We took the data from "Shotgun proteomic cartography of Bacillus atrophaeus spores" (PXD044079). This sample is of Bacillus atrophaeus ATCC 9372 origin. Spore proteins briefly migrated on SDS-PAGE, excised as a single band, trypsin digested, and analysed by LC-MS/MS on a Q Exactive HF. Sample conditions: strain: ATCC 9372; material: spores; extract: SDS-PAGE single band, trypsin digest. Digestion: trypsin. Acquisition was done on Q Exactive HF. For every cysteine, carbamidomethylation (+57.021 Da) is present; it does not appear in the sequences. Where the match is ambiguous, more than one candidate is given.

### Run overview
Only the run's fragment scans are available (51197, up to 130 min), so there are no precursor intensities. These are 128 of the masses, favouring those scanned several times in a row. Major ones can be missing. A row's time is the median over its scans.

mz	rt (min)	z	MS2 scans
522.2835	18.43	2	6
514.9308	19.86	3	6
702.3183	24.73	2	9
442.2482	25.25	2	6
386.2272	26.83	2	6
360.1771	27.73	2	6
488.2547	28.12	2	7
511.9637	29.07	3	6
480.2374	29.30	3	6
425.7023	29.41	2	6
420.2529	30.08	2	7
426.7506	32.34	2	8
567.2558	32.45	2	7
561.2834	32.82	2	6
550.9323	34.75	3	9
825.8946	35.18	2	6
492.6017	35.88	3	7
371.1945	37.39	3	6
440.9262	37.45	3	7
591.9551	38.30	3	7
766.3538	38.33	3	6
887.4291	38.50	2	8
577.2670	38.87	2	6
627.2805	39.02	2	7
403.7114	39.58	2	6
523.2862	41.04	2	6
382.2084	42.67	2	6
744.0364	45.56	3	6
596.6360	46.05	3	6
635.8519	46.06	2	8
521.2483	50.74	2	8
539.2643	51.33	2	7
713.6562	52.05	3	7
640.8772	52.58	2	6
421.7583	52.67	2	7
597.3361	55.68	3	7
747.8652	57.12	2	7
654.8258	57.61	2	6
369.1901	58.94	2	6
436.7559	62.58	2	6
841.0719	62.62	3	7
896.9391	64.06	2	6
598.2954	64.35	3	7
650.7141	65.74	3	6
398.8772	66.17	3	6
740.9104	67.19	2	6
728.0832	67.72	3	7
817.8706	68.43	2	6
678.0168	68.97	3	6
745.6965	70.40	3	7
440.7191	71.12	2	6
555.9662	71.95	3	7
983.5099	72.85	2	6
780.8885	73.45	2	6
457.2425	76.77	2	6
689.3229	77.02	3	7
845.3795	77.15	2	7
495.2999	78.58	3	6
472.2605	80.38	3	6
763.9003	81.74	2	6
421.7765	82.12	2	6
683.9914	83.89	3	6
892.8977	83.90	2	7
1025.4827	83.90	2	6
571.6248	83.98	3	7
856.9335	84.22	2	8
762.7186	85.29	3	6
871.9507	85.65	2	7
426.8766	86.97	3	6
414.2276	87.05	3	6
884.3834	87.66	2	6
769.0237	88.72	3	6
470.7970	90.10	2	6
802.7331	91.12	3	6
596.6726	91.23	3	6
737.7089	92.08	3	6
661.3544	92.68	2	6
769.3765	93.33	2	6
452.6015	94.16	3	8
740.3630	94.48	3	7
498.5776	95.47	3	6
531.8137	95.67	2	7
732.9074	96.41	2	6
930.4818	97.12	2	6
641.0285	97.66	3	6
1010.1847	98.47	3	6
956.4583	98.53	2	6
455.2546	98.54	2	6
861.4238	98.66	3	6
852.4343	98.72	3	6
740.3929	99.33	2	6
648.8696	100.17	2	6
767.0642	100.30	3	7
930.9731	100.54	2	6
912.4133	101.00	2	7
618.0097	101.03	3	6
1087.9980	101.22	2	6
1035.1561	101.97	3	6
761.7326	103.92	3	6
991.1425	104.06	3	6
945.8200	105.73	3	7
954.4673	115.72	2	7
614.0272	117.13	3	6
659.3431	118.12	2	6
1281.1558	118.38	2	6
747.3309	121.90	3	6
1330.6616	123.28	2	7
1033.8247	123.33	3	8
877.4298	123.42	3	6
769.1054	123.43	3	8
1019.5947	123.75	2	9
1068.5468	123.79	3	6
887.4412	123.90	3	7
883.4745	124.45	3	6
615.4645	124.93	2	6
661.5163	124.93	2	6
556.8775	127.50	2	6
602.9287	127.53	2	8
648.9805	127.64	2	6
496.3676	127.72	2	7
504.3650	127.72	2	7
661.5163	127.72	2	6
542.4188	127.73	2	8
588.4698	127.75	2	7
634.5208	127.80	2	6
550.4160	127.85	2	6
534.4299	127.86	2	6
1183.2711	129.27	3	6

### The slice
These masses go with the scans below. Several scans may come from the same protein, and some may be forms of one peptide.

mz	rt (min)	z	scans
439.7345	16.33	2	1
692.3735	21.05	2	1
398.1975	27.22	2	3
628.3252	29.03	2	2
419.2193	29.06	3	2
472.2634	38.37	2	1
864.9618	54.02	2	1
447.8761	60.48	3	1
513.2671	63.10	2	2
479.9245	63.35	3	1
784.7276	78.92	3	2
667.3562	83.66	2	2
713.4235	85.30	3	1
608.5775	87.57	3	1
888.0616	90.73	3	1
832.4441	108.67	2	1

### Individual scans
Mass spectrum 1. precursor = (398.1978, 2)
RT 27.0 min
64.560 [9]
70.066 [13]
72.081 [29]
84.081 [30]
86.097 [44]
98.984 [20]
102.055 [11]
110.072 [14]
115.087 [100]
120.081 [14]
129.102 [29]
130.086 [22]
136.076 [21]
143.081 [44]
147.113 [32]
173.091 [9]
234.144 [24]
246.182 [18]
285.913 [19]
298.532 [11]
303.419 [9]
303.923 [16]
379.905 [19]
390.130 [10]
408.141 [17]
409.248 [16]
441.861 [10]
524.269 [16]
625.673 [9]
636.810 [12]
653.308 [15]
Interpreted peaks: y1 +K = 147.113; y2 +V = 246.182; y3 +Y = 409.248; y4 +D = 524.269; y5 +E = 653.308; b2 +AA = 143.081; y1-H2O = 129.102; y1-NH3 = 130.086; a2 = 115.087; int EDY-H2O = 390.130; int EDY = 408.141; V immonium = 72.081; K-NH3 immonium = 84.081; E immonium = 102.055; Y immonium = 136.076
Likeliest peptide: AAEDYVK (99%)

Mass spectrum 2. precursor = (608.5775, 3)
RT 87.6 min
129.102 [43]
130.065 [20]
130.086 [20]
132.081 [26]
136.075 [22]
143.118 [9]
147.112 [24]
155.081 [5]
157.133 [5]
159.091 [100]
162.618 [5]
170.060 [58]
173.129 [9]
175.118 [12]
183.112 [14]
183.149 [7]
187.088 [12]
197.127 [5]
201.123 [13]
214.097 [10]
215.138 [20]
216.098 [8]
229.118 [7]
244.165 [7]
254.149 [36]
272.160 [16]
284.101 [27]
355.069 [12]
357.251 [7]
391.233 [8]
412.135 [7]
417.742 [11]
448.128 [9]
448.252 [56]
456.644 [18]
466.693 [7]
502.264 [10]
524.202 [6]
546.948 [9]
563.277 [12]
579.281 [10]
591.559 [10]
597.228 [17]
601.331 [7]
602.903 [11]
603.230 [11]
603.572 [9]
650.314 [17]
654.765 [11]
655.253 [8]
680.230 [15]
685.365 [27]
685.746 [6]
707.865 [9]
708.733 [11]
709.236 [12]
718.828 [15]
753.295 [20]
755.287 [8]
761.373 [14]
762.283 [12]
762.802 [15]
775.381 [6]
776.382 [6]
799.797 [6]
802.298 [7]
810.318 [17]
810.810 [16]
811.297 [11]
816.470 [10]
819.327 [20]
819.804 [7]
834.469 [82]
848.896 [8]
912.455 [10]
Interpreted peaks: no assignments
Likeliest peptide: no confident match

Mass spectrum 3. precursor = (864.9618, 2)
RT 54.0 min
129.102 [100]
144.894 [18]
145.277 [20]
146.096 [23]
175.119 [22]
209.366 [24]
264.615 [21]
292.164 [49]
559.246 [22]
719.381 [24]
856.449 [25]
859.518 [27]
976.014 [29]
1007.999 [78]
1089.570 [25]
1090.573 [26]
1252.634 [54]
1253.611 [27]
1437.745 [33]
Interpreted peaks: y9 = 859.518; y11 +DD = 1089.570; y12 +Y = 1252.634; y14 +GK = 1437.745; y14²⁺ = 719.381; b2 +YK = 292.164; y1-H2O = 129.102; precursor-NH3²⁺ = 856.449; y11 isotope = 1090.573
Likeliest peptide: YKGKYDDVGVSITGVK (90%)

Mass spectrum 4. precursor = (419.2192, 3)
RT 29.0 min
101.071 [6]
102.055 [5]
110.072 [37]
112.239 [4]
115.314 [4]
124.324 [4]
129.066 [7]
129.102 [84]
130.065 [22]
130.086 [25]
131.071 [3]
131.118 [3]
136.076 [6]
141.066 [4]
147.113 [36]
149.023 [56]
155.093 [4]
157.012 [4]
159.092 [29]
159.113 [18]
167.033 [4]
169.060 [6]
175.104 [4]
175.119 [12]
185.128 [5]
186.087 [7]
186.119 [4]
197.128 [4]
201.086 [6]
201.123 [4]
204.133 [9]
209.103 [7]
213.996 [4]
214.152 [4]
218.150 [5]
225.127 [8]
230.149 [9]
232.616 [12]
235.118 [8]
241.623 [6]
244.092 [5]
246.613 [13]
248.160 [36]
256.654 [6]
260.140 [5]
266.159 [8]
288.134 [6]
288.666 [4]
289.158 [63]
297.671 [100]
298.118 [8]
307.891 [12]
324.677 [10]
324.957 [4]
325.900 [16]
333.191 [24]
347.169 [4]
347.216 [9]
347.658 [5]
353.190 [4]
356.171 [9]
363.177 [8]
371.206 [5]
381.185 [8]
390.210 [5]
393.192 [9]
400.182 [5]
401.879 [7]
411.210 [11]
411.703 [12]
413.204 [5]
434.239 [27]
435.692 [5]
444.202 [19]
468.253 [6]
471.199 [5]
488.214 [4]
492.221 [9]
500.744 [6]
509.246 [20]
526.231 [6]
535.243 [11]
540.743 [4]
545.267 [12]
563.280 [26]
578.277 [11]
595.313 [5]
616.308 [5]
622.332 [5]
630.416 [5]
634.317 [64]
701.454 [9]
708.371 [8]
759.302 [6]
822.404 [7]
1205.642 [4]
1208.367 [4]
Interpreted peaks: y1 +K = 147.113; y2 +T = 248.160; y3 +W = 434.239; y4 +E = 563.280; y5 +A = 634.317; b2 +HK = 266.159; b3 +D = 381.185; b4 +Q = 509.246; b5 +I = 622.332; b7 +AE = 822.404; b7²⁺ = 411.703; y1-H2O = 129.102; y1-NH3 = 130.086; y2-H2O = 230.149; y4-H2O = 545.267; y5-H2O = 616.308; b3-H2O = 363.177; b4-NH3 = 492.221; b4-NH3²⁺ = 246.613; a3 = 353.190; int AEWT = 488.214; Q immonium = 101.071; E immonium = 102.055; H immonium = 110.072; W immonium = 159.092
Likeliest peptide: HKDQIAEWTK (99%)

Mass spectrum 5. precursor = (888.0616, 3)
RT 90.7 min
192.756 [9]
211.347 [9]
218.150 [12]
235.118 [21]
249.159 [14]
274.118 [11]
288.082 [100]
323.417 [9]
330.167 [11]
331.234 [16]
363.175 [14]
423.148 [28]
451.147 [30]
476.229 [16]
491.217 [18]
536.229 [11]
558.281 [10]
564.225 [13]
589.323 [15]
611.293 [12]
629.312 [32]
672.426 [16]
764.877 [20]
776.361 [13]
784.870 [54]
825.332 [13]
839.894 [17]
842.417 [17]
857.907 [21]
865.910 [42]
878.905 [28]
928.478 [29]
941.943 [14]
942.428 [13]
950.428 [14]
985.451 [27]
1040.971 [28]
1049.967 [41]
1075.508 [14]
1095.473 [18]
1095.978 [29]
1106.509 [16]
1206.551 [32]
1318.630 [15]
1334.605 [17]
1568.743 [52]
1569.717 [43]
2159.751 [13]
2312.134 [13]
Interpreted peaks: y2 +AK = 218.150; y4 +EE = 476.229; y5 +I = 589.323; y9 = 1075.508; y10 +M = 1206.551; y11 +Q = 1334.605; y13 +PH = 1568.743; y13²⁺ = 784.870; y15²⁺ +WQ = 941.943; y16²⁺ +S = 985.451; y17²⁺ +E = 1049.967; y18²⁺ +I = 1106.509; b3 +DGD = 288.082; b4 +Y = 451.147; b5 +I = 564.225; y3-NH3 = 330.167; y13-NH3²⁺ = 776.361; y14-H2O²⁺ = 839.894; y17-H2O²⁺ = 1040.971; a4 = 423.148; a5 = 536.229; int PH = 235.118; int SW = 274.118; int QPH = 363.175
Likeliest peptide: DGDYIESWQPHQMTEQQIEEAK (99%)

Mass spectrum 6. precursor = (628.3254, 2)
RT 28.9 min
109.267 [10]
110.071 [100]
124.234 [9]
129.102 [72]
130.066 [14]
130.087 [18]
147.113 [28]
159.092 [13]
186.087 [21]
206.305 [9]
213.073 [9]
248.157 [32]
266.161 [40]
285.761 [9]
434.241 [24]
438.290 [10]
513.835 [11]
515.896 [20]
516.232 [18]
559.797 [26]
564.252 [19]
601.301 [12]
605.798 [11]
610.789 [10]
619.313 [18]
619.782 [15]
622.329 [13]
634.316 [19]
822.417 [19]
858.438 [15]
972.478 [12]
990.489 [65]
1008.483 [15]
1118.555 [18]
The same neutral mass as scan 4, at another charge and at about the same time. Recurring here: that scan's b2, b5, b7, y1, y2, y3 and y5.
Interpreted peaks: y1 +K = 147.113; y2 +T = 248.157; y3 +W = 434.241; y5 +AE = 634.316; y8 +DQI = 990.489; y9²⁺ +K = 559.797; b2 +HK = 266.161; b5 +DQI = 622.329; b7 +AE = 822.417; b8 +W = 1008.483; y1-H2O = 129.102; y1-NH3 = 130.087; y7-NH3 = 858.438; y8-H2O = 972.478; precursor-H2O²⁺ = 619.313; H immonium = 110.071; W immonium = 159.092
Likeliest peptide: HKDQIAEWTK (99%)

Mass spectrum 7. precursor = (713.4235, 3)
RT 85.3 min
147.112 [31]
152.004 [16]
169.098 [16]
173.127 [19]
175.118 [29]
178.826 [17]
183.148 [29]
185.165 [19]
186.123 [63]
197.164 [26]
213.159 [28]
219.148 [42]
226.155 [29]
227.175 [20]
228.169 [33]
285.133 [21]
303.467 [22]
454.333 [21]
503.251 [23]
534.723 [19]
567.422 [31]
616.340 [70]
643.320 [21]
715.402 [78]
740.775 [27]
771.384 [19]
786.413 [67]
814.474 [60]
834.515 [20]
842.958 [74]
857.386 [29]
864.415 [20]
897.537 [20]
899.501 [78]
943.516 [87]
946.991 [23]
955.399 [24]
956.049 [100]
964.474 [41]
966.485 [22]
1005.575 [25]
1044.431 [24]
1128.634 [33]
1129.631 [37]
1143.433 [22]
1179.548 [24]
Interpreted peaks: y1 +R = 175.118; y4 +EAQ = 503.251; y5 +I = 616.340; y6 +V = 715.402; y7 +V = 814.474; y8 +E = 943.516; y10 +GK = 1128.634; y15²⁺ = 786.413; y16²⁺ +L = 842.958; y17²⁺ +L = 899.501; y18²⁺ +L = 956.049; y19²⁺ +V = 1005.575; b2 +KV = 228.169; b4 +LL = 454.333; b5 +L = 567.422; b9 = 897.537; int VL-CO = 185.165; int GK = 186.123; int VL = 213.159; int LL = 227.175; y10 isotope = 1129.631
Likeliest peptide: KVLLLGSGELGKEVVIEAQR (99%)

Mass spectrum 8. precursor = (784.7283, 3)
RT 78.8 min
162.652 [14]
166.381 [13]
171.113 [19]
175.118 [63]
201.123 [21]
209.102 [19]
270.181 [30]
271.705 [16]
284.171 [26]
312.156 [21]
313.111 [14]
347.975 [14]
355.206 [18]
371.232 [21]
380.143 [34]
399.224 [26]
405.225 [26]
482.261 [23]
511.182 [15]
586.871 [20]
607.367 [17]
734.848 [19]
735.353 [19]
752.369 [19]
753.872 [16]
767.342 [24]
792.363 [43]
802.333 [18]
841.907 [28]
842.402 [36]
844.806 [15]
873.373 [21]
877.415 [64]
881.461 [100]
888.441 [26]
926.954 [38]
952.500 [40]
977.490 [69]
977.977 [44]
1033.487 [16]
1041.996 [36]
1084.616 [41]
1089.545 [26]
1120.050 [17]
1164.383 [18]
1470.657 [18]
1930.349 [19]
Interpreted peaks: y2 +HK = 284.171; y3 +A = 355.206; y8 = 881.461; y9 +A = 952.500; y10 +H = 1089.545; y13²⁺ +SYE = 734.848; y14²⁺ +D = 792.363; y15²⁺ +V = 841.907; y16²⁺ +A = 877.415; y17²⁺ +V = 926.954; y18²⁺ +T = 977.490; y19²⁺ +E = 1041.996; y21²⁺ +GV = 1120.050; b2 +LG = 171.113; b3 +V = 270.181; b4 +E = 399.224; y19-NH3²⁺ = 1033.487; b5-H2O = 482.261; int TV = 201.123; int HA = 209.102; int SYE = 380.143; y13²⁺ isotope = 735.353; y15²⁺ isotope = 842.402
Likeliest peptide: LGVETVAVDSYEHAPAMQVAHK (99%)

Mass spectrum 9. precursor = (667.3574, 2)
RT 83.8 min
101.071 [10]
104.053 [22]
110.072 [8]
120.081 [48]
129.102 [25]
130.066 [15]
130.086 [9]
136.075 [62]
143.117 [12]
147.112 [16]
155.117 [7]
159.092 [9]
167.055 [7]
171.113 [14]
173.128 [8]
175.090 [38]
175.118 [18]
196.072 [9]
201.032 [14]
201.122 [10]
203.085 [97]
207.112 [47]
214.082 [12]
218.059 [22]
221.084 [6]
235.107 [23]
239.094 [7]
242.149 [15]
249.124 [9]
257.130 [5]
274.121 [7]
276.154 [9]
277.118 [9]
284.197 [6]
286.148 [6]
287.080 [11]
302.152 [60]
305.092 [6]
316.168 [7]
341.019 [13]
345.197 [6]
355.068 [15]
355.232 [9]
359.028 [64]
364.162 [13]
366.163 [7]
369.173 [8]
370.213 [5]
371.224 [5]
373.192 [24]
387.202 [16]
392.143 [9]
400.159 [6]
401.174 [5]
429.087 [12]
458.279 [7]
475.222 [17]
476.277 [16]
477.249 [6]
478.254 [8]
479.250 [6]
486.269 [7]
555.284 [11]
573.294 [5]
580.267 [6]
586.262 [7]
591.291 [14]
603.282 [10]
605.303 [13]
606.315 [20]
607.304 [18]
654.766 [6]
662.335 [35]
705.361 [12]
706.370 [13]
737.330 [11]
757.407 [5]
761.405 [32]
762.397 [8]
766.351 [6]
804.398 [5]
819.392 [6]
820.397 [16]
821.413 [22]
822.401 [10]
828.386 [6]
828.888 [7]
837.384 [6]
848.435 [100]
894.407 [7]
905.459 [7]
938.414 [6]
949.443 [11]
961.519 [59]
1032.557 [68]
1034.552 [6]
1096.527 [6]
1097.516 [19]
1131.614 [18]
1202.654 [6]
Interpreted peaks: y1 +K = 147.112; y2 +E = 276.154; y4 +TV = 476.277; y5 +D = 591.291; y6 +A = 662.335; y7 +V = 761.405; y8 +S = 848.435; y9 +L = 961.519; y10 +A = 1032.557; y11 +V = 1131.614; y12 +A = 1202.654; b2 +MA = 203.085; b3 +V = 302.152; b4 +A = 373.192; b5 +L = 486.269; y1-H2O = 129.102; y1-NH3 = 130.086; y5-H2O = 573.294; a2 = 175.090; a4 = 345.197; a5 = 458.279; int AVA = 242.149; int VAL = 284.197; int AVAL = 355.232; M immonium = 104.053
Likeliest peptide: MAVALSVADTVEK (99%)

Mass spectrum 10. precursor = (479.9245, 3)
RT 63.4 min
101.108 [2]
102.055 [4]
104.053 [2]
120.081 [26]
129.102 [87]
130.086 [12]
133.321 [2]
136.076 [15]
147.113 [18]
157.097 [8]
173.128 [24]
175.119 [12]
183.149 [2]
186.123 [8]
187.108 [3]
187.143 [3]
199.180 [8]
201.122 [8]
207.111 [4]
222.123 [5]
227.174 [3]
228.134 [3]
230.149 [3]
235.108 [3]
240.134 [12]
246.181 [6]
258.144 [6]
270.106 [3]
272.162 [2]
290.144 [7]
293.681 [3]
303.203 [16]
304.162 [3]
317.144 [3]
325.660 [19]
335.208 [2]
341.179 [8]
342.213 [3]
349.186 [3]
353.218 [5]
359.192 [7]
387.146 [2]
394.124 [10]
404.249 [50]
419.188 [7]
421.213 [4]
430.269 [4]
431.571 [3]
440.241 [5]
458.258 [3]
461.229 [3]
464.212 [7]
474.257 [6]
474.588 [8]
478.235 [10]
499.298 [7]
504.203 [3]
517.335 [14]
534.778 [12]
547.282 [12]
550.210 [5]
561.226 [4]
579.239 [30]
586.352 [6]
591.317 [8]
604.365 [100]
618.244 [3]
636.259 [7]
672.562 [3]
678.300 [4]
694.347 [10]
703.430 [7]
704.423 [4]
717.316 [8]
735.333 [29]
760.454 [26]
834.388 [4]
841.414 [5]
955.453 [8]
Interpreted peaks: y1 +K = 147.113; y2 +V = 246.181; y3 +G = 303.203; y4 +T = 404.249; y5 +I = 517.335; y6 +S = 604.365; y7 +V = 703.430; y8 +G = 760.454; y9²⁺ +V = 430.269; b2 +GK = 186.123; b3 +Y = 349.186; b4 +D = 464.212; b5 +D = 579.239; b6 +V = 678.300; b7 +G = 735.333; b8 +V = 834.388; y1-H2O = 129.102; y1-NH3 = 130.086; y6-H2O = 586.352; y6-H2O²⁺ = 293.681; b5-H2O = 561.226; b7-H2O = 717.316; int VG = 157.097; int SI-CO = 173.128; int VS = 187.108; int SI = 201.122; int SITG = 359.192; int YDD = 394.124; K immonium = 101.108; Y immonium = 136.076
Likeliest peptide: GKYDDVGVSITGVK (99%)
Probably mixed in: EKIINFFKEDR [z=3] - y1 = 175.119; b2 = 258.144; y2 = 290.144; y3 = 419.188; y4 = 547.282; y5 = 694.347; y6 = 841.414

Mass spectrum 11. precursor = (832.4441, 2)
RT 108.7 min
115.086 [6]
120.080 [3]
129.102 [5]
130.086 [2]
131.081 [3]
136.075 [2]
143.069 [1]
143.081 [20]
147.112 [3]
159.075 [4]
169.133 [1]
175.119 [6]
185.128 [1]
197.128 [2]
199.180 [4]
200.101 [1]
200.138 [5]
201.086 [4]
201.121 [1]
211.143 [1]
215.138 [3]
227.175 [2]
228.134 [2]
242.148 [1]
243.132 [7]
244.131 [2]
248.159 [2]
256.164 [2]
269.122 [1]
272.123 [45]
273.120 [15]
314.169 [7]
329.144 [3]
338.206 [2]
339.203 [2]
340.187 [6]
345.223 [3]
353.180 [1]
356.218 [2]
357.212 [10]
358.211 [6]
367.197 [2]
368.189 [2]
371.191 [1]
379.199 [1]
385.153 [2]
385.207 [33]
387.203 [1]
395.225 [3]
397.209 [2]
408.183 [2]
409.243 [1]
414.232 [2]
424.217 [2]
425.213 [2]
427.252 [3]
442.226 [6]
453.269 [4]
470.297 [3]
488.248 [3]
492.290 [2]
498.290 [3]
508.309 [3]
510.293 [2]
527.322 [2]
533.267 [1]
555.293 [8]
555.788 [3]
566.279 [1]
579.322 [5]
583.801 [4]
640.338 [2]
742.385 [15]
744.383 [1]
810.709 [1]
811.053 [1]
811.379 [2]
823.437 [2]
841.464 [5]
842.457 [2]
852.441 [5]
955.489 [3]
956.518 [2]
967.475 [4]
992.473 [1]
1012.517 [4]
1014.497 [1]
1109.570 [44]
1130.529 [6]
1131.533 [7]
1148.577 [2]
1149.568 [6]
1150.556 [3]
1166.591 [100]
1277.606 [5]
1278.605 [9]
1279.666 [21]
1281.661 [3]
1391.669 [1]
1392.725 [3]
Interpreted peaks: y1 +R = 175.119; y3 +GI = 345.223; y4 +F = 492.290; y5 +S = 579.322; y6 +Y = 742.385; y8 +NV = 955.489; y9 +G = 1012.517; y10 +P = 1109.570; y10²⁺ = 555.293; y11 +G = 1166.591; y11²⁺ = 583.801; y12 +I = 1279.666; y12²⁺ = 640.338; b2 +AA = 143.081; b3 +E = 272.123; b4 +L = 385.207; b5 +I = 498.290; y11-H2O = 1148.577; y11-NH3 = 1149.568; b4-H2O = 367.197; a2 = 115.086; a3 = 244.131; a4 = 357.212; a5 = 470.297; int LI-CO = 199.180; int AE = 201.086; int EL-CO = 215.138; int LI = 227.175; int EL = 243.132; int PGN = 269.122; int AEL = 314.169; int ELI-H2O = 338.206; int ELI = 356.218; int PGNV = 368.189; int AELI = 427.252; F immonium = 120.080; Y immonium = 136.075
Likeliest peptide: AAELIGPGNVYSFGIR (99%)
Probably mixed in: SANIFYDGSAELFTK [z=2] - y1 = 147.112; b2 = 159.075; y2 = 248.159; b3 = 273.120; y3 = 395.225; y4 = 508.309; b5 = 533.267; y8 = 852.441; y9 = 967.475; y10 = 1130.529; y11 = 1277.606

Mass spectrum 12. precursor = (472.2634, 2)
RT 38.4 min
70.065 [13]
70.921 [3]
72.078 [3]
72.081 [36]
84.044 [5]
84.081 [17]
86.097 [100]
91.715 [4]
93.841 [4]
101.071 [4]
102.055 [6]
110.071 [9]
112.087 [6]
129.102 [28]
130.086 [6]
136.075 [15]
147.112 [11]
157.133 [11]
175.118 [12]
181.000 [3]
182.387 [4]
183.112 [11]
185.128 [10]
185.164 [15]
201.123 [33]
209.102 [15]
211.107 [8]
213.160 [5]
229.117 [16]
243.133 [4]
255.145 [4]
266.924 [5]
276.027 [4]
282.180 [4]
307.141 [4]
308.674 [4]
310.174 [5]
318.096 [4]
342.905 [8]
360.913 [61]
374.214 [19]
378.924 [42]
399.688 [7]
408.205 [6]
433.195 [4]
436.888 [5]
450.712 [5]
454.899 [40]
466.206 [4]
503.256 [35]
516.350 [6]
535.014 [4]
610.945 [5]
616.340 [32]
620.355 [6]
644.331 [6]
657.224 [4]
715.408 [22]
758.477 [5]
Compared with scan 7, this peptide measures about 1194.74 Da lighter. Recurring here: scan 7's y1, y4, y5 and y6.
Interpreted peaks: y1 +R = 175.118; y3 +AQ = 374.214; y4 +E = 503.256; y5 +I = 616.340; y5²⁺ = 308.674; y6 +V = 715.408; b2 +EV = 229.117; b2-H2O = 211.107; b3-H2O = 310.174; a1 = 102.055; a2 = 201.123; int VI-CO = 185.164; int VI = 213.160; int IE = 243.133; V immonium = 72.081; E-H2O immonium = 84.044; L/I immonium = 86.097; Q immonium = 101.071; R-NH3 immonium = 112.087
Likeliest peptide: EVVIEAQR (99%)

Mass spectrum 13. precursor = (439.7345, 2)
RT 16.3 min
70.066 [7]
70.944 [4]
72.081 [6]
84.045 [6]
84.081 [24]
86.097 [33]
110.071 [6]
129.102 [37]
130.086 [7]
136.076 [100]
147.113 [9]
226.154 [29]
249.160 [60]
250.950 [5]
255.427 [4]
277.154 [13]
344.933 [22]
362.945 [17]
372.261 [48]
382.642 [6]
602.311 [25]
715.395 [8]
Interpreted peaks: y1 +K = 147.113; y3 +PK = 372.261; y5 +DD = 602.311; y6 +L = 715.395; b2 +YL = 277.154; y1-H2O = 129.102; y1-NH3 = 130.086; a2 = 249.160; int PK = 226.154; P immonium = 70.066; K-NH3 immonium = 84.081; L/I immonium = 86.097; Y immonium = 136.076
Likeliest peptide: YLDDPKK (99%)

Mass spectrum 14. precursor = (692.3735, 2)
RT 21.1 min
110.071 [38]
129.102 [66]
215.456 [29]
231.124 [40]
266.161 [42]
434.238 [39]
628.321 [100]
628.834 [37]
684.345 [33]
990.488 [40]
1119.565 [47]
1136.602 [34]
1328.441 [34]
Interpreted peaks: y3 +WTK = 434.238; y8 = 990.488; y10²⁺ +HK = 628.321; b2 +KH = 266.161; y1-H2O = 129.102; b9-NH3 = 1119.565; H immonium = 110.071
Likeliest peptide: KHKDQIAEWTK (99%)

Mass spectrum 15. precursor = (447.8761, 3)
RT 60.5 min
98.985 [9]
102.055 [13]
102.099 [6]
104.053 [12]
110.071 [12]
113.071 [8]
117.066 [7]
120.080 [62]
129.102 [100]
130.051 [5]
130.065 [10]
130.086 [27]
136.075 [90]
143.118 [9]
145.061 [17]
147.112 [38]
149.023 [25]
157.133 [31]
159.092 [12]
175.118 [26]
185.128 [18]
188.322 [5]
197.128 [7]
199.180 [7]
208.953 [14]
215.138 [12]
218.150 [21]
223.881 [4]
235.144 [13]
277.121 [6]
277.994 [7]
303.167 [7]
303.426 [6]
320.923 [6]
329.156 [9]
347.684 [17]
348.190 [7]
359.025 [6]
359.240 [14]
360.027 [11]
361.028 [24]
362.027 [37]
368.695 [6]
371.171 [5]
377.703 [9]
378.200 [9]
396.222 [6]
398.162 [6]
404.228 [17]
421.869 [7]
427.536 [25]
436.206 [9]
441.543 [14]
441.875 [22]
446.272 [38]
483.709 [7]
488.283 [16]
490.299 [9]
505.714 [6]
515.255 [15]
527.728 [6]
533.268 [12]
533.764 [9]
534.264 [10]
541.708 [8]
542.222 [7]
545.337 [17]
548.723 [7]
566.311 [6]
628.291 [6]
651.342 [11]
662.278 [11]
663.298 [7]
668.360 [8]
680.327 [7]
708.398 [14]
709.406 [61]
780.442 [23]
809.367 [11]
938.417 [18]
Interpreted peaks: y1 +K = 147.112; y2 +A = 218.150; y3 +W = 404.228; y4 +E = 533.268; y5 +F = 680.327; y6 +E = 809.367; y7 +E = 938.417; y8²⁺ +K = 533.764; b2 +SG = 145.061; b6 = 662.278; y1-H2O = 129.102; y1-NH3 = 130.086; y4-H2O = 515.255; a2 = 117.066; precursor-H2O³⁺ = 441.875; E immonium = 102.055; M immonium = 104.053; F immonium = 120.080; W immonium = 159.092; y8²⁺ isotope = 534.264
Likeliest peptide: SGMKEEFEWAK (99%)

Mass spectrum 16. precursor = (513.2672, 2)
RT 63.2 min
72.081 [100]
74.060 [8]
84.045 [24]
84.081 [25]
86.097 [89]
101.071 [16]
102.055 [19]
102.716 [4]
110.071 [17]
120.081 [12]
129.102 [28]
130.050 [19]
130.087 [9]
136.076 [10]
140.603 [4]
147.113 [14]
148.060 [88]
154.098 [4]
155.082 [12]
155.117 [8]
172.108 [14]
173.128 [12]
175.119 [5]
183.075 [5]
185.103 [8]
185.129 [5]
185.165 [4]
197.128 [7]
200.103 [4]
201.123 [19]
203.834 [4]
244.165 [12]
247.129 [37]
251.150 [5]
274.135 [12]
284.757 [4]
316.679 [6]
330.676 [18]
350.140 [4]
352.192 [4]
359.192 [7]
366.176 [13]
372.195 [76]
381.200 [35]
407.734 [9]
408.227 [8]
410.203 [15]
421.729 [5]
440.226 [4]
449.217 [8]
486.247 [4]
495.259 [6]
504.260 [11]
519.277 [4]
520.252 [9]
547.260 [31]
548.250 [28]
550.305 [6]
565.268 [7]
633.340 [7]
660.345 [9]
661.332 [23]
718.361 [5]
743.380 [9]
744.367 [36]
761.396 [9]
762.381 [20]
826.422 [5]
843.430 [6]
Interpreted peaks: y1 +E = 148.060; y2 +V = 247.129; y7 = 826.422; b2 +QA = 200.103; b5 +LDH = 565.268; y1-H2O = 130.050; y8-H2O²⁺ = 440.226; b2-NH3 = 183.075; b4-H2O = 410.203; b5-H2O = 547.260; b5-NH3 = 548.250; b5-H2O²⁺ = 274.135; b6-H2O = 660.345; b6-NH3 = 661.332; b6-H2O²⁺ = 330.676; b7-H2O = 761.396; b7-NH3 = 762.381; b7-H2O²⁺ = 381.200; a1 = 101.071; a2 = 172.108; precursor-H2O²⁺ = 504.260; int TV-CO = 173.128; int AL = 185.129; int TV = 201.123; int HL = 251.150; int LDH = 366.176; V immonium = 72.081; T immonium = 74.060; E-H2O immonium = 84.045; L/I immonium = 86.097; E immonium = 102.055; H immonium = 110.071
Likeliest peptide: QALDHLTVE (95%)

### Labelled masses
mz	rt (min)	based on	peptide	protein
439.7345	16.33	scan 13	YLDDPKK	Glycine betaine ABC transporter glycine betaine-binding lipoprotein (A0ABM5M467)
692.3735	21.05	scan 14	KHKDQIAEWTK	Glycine betaine ABC transporter glycine betaine-binding lipoprotein (A0ABM5M467)
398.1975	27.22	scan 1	AAEDYVK	Glycine betaine ABC transporter glycine betaine-binding lipoprotein (A0ABM5M467)
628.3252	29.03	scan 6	HKDQIAEWTK	Glycine betaine ABC transporter glycine betaine-binding lipoprotein (A0ABM5M467)
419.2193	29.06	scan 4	HKDQIAEWTK	Glycine betaine ABC transporter glycine betaine-binding lipoprotein (A0ABM5M467)
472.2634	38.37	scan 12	EVVIEAQR	purT
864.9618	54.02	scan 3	YKGKYDDVGVSITGVK	Glycine betaine ABC transporter glycine betaine-binding lipoprotein (A0ABM5M467)
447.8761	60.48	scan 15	SGMKEEFEWAK	Agmatinase (A0ABM5M259)
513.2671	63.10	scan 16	QALDHLTVE	purT
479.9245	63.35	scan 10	GKYDDVGVSITGVK	Glycine betaine ABC transporter glycine betaine-binding lipoprotein (A0ABM5M467)
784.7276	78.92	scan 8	LGVETVAVDSYEHAPAMQVAHK	purT
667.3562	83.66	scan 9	MAVALSVADTVEK	purT
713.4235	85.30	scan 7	KVLLLGSGELGKEVVIEAQR	purT
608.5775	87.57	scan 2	unknown	-
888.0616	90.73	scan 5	DGDYIESWQPHQMTEQQIEEAK	purT
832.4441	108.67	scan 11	AAELIGPGNVYSFGIR	Agmatinase (A0ABM5M259)

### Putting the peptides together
- Scans 1, 3, 4, 6, 10, 13 and 14: 6 peptides of Glycine betaine ABC transporter glycine betaine-binding lipoprotein (BATR1942_20145, A0ABM5M467). These scans cover residues 106-112, 165-182 and 258-273 of its 293 residues.
- Scans 5, 7, 8, 9, 12 and 16: 6 peptides of Formate-dependent phosphoribosylglycinamide formyltransferase (purT, A0ABN3ZM55). These scans cover residues 6-47, 219-240, 357-369 and 376-384 of its 384 residues.
- Scans 11 and 15: 2 peptides of Agmatinase (BATR1942_16705, A0ABM5M259). These scans cover residues 158-184 of its 290 residues.